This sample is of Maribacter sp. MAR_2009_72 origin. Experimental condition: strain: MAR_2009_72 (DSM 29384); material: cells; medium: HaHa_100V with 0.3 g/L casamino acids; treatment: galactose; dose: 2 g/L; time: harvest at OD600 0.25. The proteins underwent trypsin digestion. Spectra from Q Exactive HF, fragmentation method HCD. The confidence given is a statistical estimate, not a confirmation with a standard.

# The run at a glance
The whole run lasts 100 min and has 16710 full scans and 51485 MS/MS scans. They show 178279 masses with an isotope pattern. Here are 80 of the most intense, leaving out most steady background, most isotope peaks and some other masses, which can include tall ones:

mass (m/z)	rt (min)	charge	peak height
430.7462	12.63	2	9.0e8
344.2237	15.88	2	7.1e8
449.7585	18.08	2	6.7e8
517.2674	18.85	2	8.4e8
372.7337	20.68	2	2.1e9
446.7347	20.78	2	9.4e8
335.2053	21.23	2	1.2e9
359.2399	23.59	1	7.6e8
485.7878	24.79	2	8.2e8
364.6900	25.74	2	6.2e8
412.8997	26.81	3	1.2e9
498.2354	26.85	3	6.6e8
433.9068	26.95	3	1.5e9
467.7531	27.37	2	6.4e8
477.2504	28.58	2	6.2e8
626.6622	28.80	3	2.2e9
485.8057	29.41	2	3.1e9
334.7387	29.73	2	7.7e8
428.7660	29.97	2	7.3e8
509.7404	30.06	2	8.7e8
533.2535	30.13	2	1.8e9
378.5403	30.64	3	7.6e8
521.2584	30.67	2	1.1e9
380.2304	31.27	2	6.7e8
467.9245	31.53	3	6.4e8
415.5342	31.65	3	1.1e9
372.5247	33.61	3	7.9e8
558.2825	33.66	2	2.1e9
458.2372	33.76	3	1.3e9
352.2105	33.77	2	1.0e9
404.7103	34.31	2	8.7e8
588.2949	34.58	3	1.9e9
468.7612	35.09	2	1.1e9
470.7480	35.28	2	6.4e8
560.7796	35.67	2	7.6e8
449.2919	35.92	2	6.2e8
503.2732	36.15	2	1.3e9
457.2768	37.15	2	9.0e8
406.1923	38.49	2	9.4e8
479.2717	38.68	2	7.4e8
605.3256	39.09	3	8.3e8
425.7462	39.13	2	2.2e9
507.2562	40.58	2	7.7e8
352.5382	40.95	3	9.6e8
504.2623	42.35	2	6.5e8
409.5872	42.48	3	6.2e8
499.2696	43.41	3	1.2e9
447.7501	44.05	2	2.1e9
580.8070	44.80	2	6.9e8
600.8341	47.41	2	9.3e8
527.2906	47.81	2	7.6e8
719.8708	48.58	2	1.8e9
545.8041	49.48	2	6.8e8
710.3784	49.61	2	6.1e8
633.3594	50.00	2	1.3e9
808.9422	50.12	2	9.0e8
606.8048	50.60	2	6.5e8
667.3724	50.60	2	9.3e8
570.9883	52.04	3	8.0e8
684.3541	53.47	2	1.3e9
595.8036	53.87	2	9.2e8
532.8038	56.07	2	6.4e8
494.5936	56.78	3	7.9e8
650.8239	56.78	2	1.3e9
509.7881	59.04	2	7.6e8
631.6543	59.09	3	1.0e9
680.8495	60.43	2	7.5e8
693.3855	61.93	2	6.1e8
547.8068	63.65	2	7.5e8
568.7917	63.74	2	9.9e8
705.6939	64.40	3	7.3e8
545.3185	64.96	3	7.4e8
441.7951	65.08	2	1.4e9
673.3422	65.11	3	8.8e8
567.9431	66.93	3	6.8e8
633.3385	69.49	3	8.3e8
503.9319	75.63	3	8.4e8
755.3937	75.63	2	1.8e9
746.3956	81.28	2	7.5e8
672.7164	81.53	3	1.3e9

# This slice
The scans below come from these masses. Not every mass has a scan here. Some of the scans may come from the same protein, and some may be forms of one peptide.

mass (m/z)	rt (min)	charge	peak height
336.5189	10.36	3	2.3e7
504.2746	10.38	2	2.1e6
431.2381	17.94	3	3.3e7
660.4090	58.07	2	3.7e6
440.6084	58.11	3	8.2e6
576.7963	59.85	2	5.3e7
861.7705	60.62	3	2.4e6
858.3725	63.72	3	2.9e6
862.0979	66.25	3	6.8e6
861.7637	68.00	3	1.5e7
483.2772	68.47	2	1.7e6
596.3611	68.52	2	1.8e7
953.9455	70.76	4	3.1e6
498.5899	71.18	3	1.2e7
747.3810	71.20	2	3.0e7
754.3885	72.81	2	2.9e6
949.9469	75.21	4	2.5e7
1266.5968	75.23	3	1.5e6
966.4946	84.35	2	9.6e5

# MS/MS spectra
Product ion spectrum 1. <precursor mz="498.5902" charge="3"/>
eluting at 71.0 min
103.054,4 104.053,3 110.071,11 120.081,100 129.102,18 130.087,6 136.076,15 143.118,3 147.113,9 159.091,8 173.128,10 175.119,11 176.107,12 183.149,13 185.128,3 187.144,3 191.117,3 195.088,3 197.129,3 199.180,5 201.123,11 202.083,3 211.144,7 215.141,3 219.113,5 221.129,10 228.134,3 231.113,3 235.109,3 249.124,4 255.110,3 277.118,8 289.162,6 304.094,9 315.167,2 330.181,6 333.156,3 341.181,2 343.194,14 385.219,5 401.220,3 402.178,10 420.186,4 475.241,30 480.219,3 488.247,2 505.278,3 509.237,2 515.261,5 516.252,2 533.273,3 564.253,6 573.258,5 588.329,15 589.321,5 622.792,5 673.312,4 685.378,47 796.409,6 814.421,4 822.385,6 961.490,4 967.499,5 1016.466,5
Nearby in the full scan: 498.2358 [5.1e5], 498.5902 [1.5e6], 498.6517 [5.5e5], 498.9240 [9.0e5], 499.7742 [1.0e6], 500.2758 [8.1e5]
Fragment ions: 175.119: y1, 289.162: y2, 475.241: y3, 588.329: y4, 685.378: y5, 343.194: y5++, 814.421: y6, 961.490: y7, 219.113: b2, 333.156: b3, 420.186: b4, 533.273: b5, 796.409: y6-H2O, 402.178: b4-H2O, 515.261: b5-H2O, 191.117: a2, 505.278: a5, 173.128: int. SI-CO, 183.149: int. PL-CO, 201.123: int. SI, 202.083: int. NS, 211.144: int. PL, 249.124: int. FE-CO, 277.118: int. FE, 315.167: int. NSI, 120.081: immonium F, 159.091: immonium W
Rank 1: FANSIFEPLWNR 99%
Protein: Glucose-6-phosphate 1-dehydrogenase (zwf, A0A1H4TD59, Maribacter dokdonensis)

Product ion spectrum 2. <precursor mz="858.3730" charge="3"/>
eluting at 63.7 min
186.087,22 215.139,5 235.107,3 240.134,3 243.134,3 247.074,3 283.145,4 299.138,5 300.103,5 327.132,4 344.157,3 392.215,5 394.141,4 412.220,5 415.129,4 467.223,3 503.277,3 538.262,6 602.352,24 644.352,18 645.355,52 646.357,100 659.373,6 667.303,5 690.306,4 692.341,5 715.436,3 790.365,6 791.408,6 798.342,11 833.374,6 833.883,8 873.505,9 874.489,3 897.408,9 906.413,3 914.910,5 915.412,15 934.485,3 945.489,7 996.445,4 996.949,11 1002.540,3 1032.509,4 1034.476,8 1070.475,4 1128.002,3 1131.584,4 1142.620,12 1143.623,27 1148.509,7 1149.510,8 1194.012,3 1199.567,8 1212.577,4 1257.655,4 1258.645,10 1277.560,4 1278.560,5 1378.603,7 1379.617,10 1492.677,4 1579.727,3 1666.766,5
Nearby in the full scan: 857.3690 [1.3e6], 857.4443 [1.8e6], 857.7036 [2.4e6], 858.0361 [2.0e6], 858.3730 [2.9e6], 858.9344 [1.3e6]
Fragment ions: 467.223: y3, 538.262: y4, 667.303: y5, 798.342: y6, 897.408: y7, 1034.476: y8, 186.087: b2
Rank 1: ANM[+15.9949]DFYYSSLTETHVMEAYER 90%
Protein: Glucose-6-phosphate 1-dehydrogenase (zwf, A0A1H4TD59, Maribacter dokdonensis)

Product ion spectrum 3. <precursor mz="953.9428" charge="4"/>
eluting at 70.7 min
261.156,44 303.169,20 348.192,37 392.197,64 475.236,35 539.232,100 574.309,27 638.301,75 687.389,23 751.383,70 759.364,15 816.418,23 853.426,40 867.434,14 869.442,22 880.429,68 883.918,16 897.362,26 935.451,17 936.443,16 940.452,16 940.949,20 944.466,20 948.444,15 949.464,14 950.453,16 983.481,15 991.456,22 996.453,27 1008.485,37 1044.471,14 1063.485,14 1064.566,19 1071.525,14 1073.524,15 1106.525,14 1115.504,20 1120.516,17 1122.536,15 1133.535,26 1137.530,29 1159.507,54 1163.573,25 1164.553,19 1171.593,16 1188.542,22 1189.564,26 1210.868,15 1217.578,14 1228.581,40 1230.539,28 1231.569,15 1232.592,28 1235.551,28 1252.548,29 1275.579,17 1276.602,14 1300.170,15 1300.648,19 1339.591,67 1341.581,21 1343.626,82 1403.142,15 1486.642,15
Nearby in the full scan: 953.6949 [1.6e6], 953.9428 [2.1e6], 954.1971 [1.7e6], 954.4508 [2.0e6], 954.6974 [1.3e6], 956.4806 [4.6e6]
Fragment ions: 261.156: y3, 392.197: y4, 539.232: y5, 638.301: y6, 751.383: y7, 880.429: y8, 1008.485: y9, 1137.530: y10, 1252.548: y11, 1339.591: y12, 1486.642: y13, 1235.551: y21++, 348.192: b3, 1115.504: b10, 1228.581: b11, 1343.626: b12, 949.464: b17++, 1106.525: b19++, 1403.142: b24++, 475.236: y5-CH4SO, 687.389: y7-CH4SO, 991.456: y9-NH3, 1073.524: y10-CH4SO, 1120.516: y10-NH3, 759.364: b7-H2O, 883.918: b16-H2O++, 940.452: b17-H2O++, 940.949: b17-NH3++
Rank 1: IAYVDQSHSNIDPDKTIWQN[+0.9840]FSDEQELVM[+15.9949]MGGK 45%; IAYVDQSHSNIDPDKTIWQNFSDEQELVM[+15.9949]MGGK selected as M+1 35%; IAYVDQSHSNIDPDKTIWQ[+0.9840]NFSDEQELVM[+15.9949]MGGK 5%; something unlisted 15%
The 1 Da shift has two readings: isotope or deamidation.

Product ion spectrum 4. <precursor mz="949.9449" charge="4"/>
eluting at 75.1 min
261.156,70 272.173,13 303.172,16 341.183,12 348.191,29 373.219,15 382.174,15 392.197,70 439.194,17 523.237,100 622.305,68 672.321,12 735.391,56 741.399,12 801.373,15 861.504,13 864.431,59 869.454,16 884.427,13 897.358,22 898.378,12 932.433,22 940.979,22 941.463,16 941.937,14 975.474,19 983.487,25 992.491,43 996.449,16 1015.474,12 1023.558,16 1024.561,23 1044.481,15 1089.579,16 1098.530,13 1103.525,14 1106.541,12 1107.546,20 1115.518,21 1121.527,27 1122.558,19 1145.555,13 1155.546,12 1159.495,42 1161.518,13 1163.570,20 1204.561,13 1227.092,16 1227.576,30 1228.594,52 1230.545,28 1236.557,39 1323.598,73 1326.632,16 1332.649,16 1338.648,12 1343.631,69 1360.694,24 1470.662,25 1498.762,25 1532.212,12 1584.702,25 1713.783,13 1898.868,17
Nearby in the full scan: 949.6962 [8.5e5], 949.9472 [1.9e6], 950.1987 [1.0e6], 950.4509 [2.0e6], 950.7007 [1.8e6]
Fragment ions: 261.156: y3, 392.197: y4, 523.237: y5, 622.305: y6, 735.391: y7, 864.431: y8, 992.491: y9, 1121.527: y10, 1236.557: y11, 1323.598: y12, 1470.662: y13, 1584.702: y14, 1898.868: y16, 1227.092: y21++, 932.433: y24+++, 1204.561: y31+++, 348.191: b3, 1115.518: b10, 1228.594: b11, 1343.631: b12, 672.321: b12++, 1106.541: b19++, 1163.570: b20++, 975.474: y9-NH3, 1103.525: y10-H2O, 884.427: b16-NH3++, 341.183: int. PDK, 741.399: int. PDKTIW
Rank 1: IAYVDQSHSNIDPDKTIWQNFSDEQELVMMGGK selected as M+1 98%

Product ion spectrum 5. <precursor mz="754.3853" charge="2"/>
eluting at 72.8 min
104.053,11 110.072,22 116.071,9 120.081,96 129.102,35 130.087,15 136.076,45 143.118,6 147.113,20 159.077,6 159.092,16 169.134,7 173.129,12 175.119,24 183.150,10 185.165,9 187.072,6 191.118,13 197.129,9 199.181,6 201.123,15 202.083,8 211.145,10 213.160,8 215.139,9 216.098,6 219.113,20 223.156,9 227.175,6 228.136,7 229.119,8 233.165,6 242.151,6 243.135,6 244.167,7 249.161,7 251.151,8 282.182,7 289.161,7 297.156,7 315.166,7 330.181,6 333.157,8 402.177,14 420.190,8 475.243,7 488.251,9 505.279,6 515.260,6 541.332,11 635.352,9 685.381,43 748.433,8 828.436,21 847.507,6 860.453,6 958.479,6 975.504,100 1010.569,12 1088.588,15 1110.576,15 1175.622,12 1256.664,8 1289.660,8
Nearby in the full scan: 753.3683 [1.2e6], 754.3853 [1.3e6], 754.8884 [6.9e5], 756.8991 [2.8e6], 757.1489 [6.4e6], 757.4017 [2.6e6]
Against scan 1, this peptide measures about 14.01 Da heavier. Recurring here: scan 1's b2, b3, b4, y1, y2, y3 and y5. Shifted by that mass: scan 1's y6 to 828.436, y7 to 975.504.
Fragment ions: 175.119: y1, 289.161: y2, 475.243: y3, 685.381: y5, 828.436: y6, 975.504: y7, 488.251: y7++, 1088.588: y8, 1175.622: y9, 1289.660: y10, 219.113: b2, 333.157: b3, 420.190: b4, 958.479: y7-NH3, 402.177: b4-H2O, 515.260: b5-H2O, 191.118: a2, 173.129: int. SI-CO, 183.150: int. PL-CO, 201.123: int. SI, 202.083: int. NS, 211.145: int. PL, 297.156: int. NSI-H2O, 315.166: int. NSI, 120.081: immonium F, 159.092: immonium W
Rank 1: FANSIFE[+14.0157]PLWNR 90%
Protein: Glucose-6-phosphate 1-dehydrogenase (zwf, A0A1H4TD59, Maribacter dokdonensis)

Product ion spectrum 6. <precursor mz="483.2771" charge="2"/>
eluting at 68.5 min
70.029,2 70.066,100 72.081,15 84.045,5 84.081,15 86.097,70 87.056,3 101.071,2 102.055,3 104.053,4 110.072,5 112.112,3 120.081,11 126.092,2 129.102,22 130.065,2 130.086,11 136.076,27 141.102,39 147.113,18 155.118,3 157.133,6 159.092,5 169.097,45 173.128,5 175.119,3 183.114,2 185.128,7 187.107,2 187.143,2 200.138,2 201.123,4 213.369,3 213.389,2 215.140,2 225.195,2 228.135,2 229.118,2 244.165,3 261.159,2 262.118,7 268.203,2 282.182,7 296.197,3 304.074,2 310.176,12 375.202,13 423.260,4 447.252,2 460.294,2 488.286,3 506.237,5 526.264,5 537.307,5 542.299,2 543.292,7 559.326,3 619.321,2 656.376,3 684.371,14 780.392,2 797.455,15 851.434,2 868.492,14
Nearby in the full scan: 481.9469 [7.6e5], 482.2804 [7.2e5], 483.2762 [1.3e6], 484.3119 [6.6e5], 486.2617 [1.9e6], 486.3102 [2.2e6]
Fragment ions: 147.113: y1, 310.176: y2, 423.260: y3, 537.307: y4, 684.371: y5, 797.455: y6, 868.492: y7, 169.097: b2, 282.182: b3, 543.292: b5, 656.376: b6, 129.102: y1-H2O, 130.086: y1-NH3, 526.264: b5-NH3, 141.102: a2, 157.133: int. AI-CO, 185.128: int. AI, 200.138: int. NL-CO, 228.135: int. NL, 261.159: int. IF, 262.118: int. FN, 375.202: int. IFN, 488.286: int. IFNL, 70.066: immonium P, 84.081: immonium K-NH3, 86.097: immonium L/I, 87.056: immonium N, 120.081: immonium F, 136.076: immonium Y
Rank 1: PAIFNLYK 99%
Protein: Glucose-6-phosphate 1-dehydrogenase (zwf, A0A1H4TD59, Maribacter dokdonensis)

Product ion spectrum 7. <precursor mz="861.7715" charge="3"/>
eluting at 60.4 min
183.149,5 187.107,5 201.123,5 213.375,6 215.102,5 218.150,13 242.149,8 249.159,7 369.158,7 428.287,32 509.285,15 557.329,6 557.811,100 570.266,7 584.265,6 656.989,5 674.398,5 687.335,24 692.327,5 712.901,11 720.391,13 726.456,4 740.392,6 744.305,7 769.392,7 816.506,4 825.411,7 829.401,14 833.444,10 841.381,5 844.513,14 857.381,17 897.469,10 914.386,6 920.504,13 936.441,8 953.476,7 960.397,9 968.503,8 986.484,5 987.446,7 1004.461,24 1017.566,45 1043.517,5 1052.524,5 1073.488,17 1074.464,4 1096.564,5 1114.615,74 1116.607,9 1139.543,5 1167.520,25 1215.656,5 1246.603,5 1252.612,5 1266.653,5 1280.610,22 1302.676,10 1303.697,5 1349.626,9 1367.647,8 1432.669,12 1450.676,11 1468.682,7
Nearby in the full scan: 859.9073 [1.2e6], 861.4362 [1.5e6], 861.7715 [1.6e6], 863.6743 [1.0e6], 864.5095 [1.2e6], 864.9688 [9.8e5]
Fragment ions: 218.150: y2, 428.287: y4, 557.329: y5, 720.391: y6, 920.504: y8, 1017.566: y9, 509.285: y9++, 1114.615: y10, 557.811: y10++, 1215.656: y11, 744.305: b7, 857.381: b8, 1004.461: b9, 1167.520: b10, 584.265: b10++, 1280.610: b11, 1367.647: b12, 1468.682: b13, 201.123: y2-NH3, 1349.626: b12-H2O, 1450.676: b13-H2O, 829.401: a8, 1252.612: a11, 687.335: int. PPSLYE
Rank 1: YGTNGNHIFYLSTPPSLYEPIAK selected as M+1 99%
Protein: Glucose-6-phosphate 1-dehydrogenase (zwf, A0A1H4TD59, Maribacter dokdonensis)

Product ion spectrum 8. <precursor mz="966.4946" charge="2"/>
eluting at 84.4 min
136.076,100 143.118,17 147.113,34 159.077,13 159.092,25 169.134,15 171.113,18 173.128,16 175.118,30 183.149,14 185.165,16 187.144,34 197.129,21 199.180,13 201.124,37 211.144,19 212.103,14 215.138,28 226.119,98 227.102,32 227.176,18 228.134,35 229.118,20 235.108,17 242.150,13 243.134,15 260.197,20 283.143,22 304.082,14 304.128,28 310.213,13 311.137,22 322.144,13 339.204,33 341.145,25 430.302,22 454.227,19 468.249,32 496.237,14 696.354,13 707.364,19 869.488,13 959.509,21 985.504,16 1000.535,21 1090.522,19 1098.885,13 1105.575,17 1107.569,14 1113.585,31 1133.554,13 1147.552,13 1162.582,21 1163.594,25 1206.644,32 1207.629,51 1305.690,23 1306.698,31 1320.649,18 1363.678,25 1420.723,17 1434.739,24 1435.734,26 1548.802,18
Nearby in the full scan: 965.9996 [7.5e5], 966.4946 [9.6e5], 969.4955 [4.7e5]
Fragment ions: none made
Rank 1: no peptide assigned

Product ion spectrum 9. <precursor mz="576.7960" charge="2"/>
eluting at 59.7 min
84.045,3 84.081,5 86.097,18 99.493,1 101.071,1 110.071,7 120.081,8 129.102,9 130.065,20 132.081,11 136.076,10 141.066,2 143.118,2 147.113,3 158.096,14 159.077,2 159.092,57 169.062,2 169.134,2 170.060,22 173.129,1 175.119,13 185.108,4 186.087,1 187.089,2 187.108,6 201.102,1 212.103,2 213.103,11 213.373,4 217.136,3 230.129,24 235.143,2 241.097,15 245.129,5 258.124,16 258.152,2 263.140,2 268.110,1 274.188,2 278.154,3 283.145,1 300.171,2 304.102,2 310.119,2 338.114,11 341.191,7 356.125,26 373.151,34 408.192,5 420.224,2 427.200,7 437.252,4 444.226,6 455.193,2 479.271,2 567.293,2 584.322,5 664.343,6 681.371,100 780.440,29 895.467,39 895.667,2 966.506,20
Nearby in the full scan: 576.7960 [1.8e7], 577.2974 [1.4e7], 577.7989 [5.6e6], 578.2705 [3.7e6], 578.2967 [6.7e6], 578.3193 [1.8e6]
Fragment ions: 175.119: y1, 274.188: y2, 437.252: y3, 584.322: y4, 681.371: y5, 341.191: y5++, 780.440: y6, 895.467: y7, 966.506: y8, 258.124: b2, 373.151: b3, 420.224: y3-NH3, 567.293: y4-NH3, 664.343: y5-NH3, 230.129: a2, 217.136: int. PF-CO, 235.143: int. YV-CO, 245.129: int. PF, 263.140: int. YV, 408.192: int. PFY, 120.081: immonium F, 136.076: immonium Y, 159.092: immonium W
Rank 1: WADVPFYVR 99%
Protein: Glucose-6-phosphate 1-dehydrogenase (zwf, A0A1H4TD59, Maribacter dokdonensis)

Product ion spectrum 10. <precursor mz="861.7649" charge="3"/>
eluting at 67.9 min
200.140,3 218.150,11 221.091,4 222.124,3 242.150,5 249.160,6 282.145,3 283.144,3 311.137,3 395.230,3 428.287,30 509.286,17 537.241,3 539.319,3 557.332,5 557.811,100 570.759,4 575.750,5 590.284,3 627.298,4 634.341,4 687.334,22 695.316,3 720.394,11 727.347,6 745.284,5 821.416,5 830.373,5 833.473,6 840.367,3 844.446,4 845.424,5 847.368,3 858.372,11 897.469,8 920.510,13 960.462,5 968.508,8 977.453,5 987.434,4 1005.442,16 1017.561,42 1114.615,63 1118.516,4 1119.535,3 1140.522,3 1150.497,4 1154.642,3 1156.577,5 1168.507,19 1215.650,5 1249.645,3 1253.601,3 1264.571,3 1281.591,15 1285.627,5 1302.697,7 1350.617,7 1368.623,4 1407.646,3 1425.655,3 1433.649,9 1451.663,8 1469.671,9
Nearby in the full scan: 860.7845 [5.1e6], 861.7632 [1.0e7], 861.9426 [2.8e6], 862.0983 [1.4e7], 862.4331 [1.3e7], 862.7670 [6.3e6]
Fragment ions: 218.150: y2, 428.287: y4, 557.332: y5, 720.394: y6, 833.473: y7, 920.510: y8, 1017.561: y9, 509.286: y9++, 1114.615: y10, 557.811: y10++, 1302.697: y12, 221.091: b2, 745.284: b7, 858.372: b8, 1005.442: b9, 1168.507: b10, 1281.591: b11, 1368.623: b12, 1469.671: b13, 200.140: y2-H2O, 539.319: y5-H2O, 840.367: b8-H2O, 987.434: b9-H2O, 1150.497: b10-H2O, 575.750: b10-H2O++, 1264.571: b11-NH3, 1350.617: b12-H2O, 1451.663: b13-H2O, 1118.516: b20-NH3++, 977.453: a9, 1253.601: a11, 282.145: int. PPS, 283.144: int. FY-CO, 311.137: int. FY, 395.230: int. PPSL, 590.284: int. PSLYE, 687.334: int. PPSLYE
Rank 1: YGTN[+0.9840]GNHIFYLSTPPSLYEPIAK 80%; YGTNGN[+0.9840]HIFYLSTPPSLYEPIAK 15%
Same sequence; the site is what is uncertain.
Protein: Glucose-6-phosphate 1-dehydrogenase (zwf, A0A1H4TD59, Maribacter dokdonensis)

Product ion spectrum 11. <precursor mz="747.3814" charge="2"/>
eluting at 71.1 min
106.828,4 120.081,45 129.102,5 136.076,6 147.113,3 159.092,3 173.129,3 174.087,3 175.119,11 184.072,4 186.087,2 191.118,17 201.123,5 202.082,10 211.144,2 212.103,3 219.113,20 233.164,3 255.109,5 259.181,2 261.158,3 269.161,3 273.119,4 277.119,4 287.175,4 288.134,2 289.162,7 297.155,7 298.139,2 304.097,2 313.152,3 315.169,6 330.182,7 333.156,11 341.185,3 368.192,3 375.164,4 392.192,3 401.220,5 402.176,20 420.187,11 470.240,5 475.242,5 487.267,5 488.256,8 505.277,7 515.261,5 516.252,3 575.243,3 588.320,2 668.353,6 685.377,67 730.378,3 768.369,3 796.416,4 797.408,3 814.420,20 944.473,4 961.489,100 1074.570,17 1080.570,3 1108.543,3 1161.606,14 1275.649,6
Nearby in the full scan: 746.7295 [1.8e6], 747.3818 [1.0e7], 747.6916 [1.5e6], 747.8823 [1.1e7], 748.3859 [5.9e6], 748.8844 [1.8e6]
Same neutral mass as scan 1, at another charge and at about the same time. Recurring here: that scan's b4, y1, y2, y3, y4, y5, y6 and y7.
Fragment ions: 175.119: y1, 289.162: y2, 475.242: y3, 588.320: y4, 685.377: y5, 814.420: y6, 961.489: y7, 1074.570: y8, 1161.606: y9, 1275.649: y10, 219.113: b2, 333.156: b3, 420.187: b4, 668.353: y5-NH3, 796.416: y6-H2O, 402.176: b4-H2O, 515.261: b5-H2O, 191.118: a2, 392.192: a4, 173.129: int. SI-CO, 174.087: int. NS-CO, 184.072: int. NS-H2O, 186.087: int. AN, 201.123: int. SI, 202.082: int. NS, 211.144: int. PL, 233.164: int. IF-CO, 255.109: int. ANS-H2O, 261.158: int. IF, 273.119: int. ANS, 277.119: int. FE, 120.081: immonium F, 159.092: immonium W
Rank 1: FANSIFEPLWNR 99%
Protein: Glucose-6-phosphate 1-dehydrogenase (zwf, A0A1H4TD59, Maribacter dokdonensis)

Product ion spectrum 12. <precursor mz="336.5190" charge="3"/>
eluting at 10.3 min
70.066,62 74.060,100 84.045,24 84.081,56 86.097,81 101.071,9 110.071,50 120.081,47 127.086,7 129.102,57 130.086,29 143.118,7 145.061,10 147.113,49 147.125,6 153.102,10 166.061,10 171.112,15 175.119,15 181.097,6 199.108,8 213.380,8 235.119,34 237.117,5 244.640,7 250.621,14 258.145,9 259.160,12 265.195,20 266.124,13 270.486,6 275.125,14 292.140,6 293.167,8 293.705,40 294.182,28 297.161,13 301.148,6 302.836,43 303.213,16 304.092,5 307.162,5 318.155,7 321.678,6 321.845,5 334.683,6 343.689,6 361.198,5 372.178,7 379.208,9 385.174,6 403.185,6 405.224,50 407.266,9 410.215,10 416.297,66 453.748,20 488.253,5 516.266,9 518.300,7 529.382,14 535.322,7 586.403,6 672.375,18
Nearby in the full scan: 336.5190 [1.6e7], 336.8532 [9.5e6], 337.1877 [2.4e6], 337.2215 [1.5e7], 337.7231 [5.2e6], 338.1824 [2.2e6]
Fragment ions: 147.113: y1, 74.060: y1++, 294.182: y2, 407.266: y3, 535.322: y4, 672.375: y5, 405.224: y6++, 270.486: y6+++, 453.748: y7++, 302.836: y7+++, 199.108: b2, 237.117: b4++, 301.148: b5++, 129.102: y1-H2O, 130.086: y1-NH3, 518.300: y4-NH3, 181.097: b2-H2O, 318.155: b3-H2O, 292.140: b5-H2O++, 171.112: a2, 235.119: int. PH, 266.124: int. HQ, 275.125: int. HH, 372.178: int. PHH, 379.208: int. HQI, 403.185: int. HHQ, 516.266: int. HHQI, 70.066: immonium P, 84.045: immonium Q-NH3, 84.081: immonium K-NH3, 86.097: immonium L/I, 101.071: immonium Q, 110.071: immonium H, 120.081: immonium F
Rank 1: TPHHQIFK 99%
Protein: Glucose-6-phosphate 1-dehydrogenase (zwf, A0A1H4TD59, Maribacter dokdonensis)

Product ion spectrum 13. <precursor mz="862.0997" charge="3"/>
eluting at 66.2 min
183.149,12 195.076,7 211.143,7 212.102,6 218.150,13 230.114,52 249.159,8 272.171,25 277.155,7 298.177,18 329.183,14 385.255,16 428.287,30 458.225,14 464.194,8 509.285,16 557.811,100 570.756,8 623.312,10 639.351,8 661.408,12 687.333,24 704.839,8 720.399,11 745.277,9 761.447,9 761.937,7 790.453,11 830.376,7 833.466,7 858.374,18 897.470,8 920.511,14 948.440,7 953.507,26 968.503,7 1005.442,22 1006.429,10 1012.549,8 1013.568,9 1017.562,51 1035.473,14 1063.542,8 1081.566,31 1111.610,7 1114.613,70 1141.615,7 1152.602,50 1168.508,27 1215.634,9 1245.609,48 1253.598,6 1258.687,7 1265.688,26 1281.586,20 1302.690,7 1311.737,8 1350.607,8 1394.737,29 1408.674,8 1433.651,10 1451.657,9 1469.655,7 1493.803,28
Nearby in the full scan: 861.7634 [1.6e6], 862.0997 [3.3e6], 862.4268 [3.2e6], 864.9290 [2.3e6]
Fragment ions: 218.150: y2, 428.287: y4, 720.399: y6, 920.511: y8, 1017.562: y9, 509.285: y9++, 1114.613: y10, 557.811: y10++, 1302.690: y12, 858.374: b8, 1005.442: b9, 1168.508: b10, 1281.586: b11, 1469.655: b13, 1350.607: b12-H2O, 1451.657: b13-H2O, 830.376: a8, 1253.598: a11, 298.177: int. PSL, 687.333: int. PPSLYE
Rank 1: YGTN[+0.9840]GNHIFYLSTPPSLYEPIAK selected as M+1 75%; YGTNGN[+0.9840]HIFYLSTPPSLYEPIAK selected as M+1 15%
Protein: Glucose-6-phosphate 1-dehydrogenase (zwf, A0A1H4TD59, Maribacter dokdonensis)

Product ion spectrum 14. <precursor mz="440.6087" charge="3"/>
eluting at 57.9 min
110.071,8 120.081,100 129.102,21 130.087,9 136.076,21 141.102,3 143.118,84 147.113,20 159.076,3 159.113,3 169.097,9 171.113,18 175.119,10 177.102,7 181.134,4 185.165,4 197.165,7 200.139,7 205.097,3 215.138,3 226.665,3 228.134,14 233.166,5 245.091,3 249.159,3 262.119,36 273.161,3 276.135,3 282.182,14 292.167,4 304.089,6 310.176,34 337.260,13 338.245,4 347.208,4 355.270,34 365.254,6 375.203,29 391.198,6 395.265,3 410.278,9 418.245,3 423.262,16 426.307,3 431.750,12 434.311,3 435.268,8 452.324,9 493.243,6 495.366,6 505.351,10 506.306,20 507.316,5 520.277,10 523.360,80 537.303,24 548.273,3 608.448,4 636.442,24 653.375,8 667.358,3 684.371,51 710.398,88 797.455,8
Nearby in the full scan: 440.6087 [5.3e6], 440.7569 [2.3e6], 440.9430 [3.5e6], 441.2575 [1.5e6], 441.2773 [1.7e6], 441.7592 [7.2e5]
Compared with scan 6, the neutral mass is about 354.26 Da heavier. Recurring here: scan 6's y1, y2, y3, y4, y5 and y6. Moved by the same mass: scan 6's b2 to 523.360 (b5 here), b3 to 636.442 (b6 here).
Fragment ions: 147.113: y1, 310.176: y2, 423.262: y3, 537.303: y4, 684.371: y5, 797.455: y6, 355.270: b3, 452.324: b4, 226.665: b4++, 523.360: b5, 636.442: b6, 129.102: y1-H2O, 130.087: y1-NH3, 292.167: y2-H2O, 520.277: y4-NH3, 337.260: b3-H2O, 338.245: b3-NH3, 434.311: b4-H2O, 505.351: b5-H2O, 495.366: a5, 608.448: a6, 141.102: int. PA-CO, 169.097: int. PA, 262.119: int. FN, 282.182: int. IPA, 391.198: int. NLY, 395.265: int. LIPA, 120.081: immonium F, 136.076: immonium Y
Rank 1: KLIPAIFNLYK 99%
Protein: Glucose-6-phosphate 1-dehydrogenase (zwf, A0A1H4TD59, Maribacter dokdonensis)
Another precursor seems to contribute: GIGFAFIR/2 at m/z 440.76, with 171.113: b2, 175.119: y1, 228.134: b3, 375.203: b4, 435.268: y3, 506.306: y4, 653.375: y5, 710.398: y6

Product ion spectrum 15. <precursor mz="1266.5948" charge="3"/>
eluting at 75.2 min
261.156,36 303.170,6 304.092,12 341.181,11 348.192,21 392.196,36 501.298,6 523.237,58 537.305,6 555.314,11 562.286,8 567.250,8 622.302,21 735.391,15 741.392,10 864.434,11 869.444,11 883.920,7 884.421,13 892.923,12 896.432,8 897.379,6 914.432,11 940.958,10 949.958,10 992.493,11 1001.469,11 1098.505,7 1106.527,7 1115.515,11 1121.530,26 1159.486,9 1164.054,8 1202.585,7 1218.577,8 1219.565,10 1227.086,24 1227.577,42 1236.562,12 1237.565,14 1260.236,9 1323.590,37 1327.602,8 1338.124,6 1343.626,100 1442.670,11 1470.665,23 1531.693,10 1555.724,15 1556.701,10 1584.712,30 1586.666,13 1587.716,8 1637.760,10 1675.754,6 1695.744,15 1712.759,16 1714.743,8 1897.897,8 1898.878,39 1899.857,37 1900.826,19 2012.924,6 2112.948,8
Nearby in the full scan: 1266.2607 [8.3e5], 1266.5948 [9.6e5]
Fragment ions: 261.156: y3, 392.196: y4, 523.237: y5, 622.302: y6, 735.391: y7, 864.434: y8, 992.493: y9, 1121.530: y10, 1236.562: y11, 1323.590: y12, 1470.665: y13, 1584.712: y14, 1712.759: y15, 2112.948: y18, 1227.086: y21++, 348.192: b3, 562.286: b5, 914.432: b8, 1001.469: b9, 1115.515: b10, 1343.626: b12, 1555.724: b14, 892.923: b16++, 1106.527: b19++, 1338.124: b23++, 1587.716: b27++, 1695.744: y15-NH3, 1218.577: y21-NH3++, 896.432: b8-H2O, 883.920: b16-H2O++, 884.421: b16-NH3++, 940.958: b17-NH3++, 1260.236: p-NH3+++, 341.181: int. PDK, 555.314: int. PDKTI, 741.392: int. PDKTIW, 1237.565: y11 isotope
Rank 1: IAYVDQSHSNIDPDKTIWQNFSDEQELVMMGGK selected as M+2 60%; IAYVDQSHSNIDPDKTIWQ[+0.9840]NFSDEQELVMMGGK selected as M+1 25%; IAYVDQSHSNIDPDKTIWQN[+0.9840]FSDEQELVMMGGK selected as M+1 10%
The 1 Da shift has two readings: isotope or deamidation.

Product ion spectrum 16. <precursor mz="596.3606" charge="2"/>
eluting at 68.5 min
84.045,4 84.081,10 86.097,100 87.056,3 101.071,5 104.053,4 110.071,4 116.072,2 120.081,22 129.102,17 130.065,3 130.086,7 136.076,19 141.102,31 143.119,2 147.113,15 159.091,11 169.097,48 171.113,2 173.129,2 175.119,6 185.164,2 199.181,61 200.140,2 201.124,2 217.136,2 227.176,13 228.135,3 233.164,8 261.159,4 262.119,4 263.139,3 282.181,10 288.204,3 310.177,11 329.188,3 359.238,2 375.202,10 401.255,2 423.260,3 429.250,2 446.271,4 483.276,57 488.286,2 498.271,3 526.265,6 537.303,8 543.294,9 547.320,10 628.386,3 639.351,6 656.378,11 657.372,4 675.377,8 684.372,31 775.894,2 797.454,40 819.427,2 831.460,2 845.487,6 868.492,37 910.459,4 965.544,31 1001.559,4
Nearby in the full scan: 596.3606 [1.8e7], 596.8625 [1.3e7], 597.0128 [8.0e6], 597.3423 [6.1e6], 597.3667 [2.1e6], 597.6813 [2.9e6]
Against scan 14, the neutral mass is about 128.10 Da lighter. The peaks in common include scan 14's y1, y2, y3, y4, y5 and y6. Moved by the same mass: that scan's b3 to 227.176 (b2 here).
Fragment ions: 147.113: y1, 310.177: y2, 423.260: y3, 537.303: y4, 684.372: y5, 797.454: y6, 868.492: y7, 965.544: y8, 483.276: y8++, 227.176: b2, 129.102: y1-H2O, 130.086: y1-NH3, 199.181: a2, 141.102: int. PA-CO, 169.097: int. PA, 200.140: int. NL-CO, 228.135: int. NL, 262.119: int. FN, 282.181: int. IPA, 375.202: int. IFN, 429.250: int. PAIF, 488.286: int. IFNL, 543.294: int. PAIFN, 656.378: int. PAIFNL, 84.081: immonium K-NH3, 86.097: immonium L/I, 87.056: immonium N, 120.081: immonium F, 136.076: immonium Y
Rank 1: LIPAIFNLYK 99%
Protein: Glucose-6-phosphate 1-dehydrogenase (zwf, A0A1H4TD59, Maribacter dokdonensis)
Another precursor seems to contribute: FLDDKLVLGLQTSIAR/3 at m/z 597.01, with 175.119: y1, 261.159: b2, 359.238: y3, 446.271: y4, 547.320: y5, 675.377: y6, 831.460: b7, 845.487: y8

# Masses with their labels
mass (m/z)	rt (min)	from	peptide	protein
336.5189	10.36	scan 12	TPHHQIFK	zwf
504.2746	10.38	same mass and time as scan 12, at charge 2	TPHHQIFK	zwf
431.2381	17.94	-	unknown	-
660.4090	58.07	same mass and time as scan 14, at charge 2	KLIPAIFNLYK	zwf
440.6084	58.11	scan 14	KLIPAIFNLYK	zwf
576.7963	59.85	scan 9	WADVPFYVR	zwf
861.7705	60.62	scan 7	YGTNGNHIFYLSTPPSLYEPIAK selected as M+1	zwf
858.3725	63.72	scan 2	ANM[+15.9949]DFYYSSLTETHVMEAYER	zwf
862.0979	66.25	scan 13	YGTN[+0.9840]GNHIFYLSTPPSLYEPIAK selected as M+1 (uncertain)	zwf
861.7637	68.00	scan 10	YGTN[+0.9840]GNHIFYLSTPPSLYEPIAK (site uncertain)	zwf
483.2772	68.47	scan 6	PAIFNLYK	zwf
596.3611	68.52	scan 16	LIPAIFNLYK	zwf
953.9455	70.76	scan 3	IAYVDQSHSNIDPDKTIWQN[+0.9840]FSDEQELVM[+15.9949]MGGK (uncertain)	-
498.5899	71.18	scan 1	FANSIFEPLWNR	zwf
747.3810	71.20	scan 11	FANSIFEPLWNR	zwf
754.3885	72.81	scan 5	FANSIFE[+14.0157]PLWNR	zwf
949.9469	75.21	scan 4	IAYVDQSHSNIDPDKTIWQNFSDEQELVMMGGK selected as M+1	-
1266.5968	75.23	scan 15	IAYVDQSHSNIDPDKTIWQNFSDEQELVMMGGK selected as M+2 (uncertain)	-
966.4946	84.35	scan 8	unknown	-

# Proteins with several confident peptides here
- Scans 1, 2, 5, 6, 7, 9, 10, 11, 12, 13, 14 and 16: 8 peptides of Glucose-6-phosphate 1-dehydrogenase (zwf, A0A1H4TD59, Maribacter dokdonensis). These scans cover residues 22-32, 112-134, 200-211, 337-345, 363-370 and 409-429 of its 510 residues.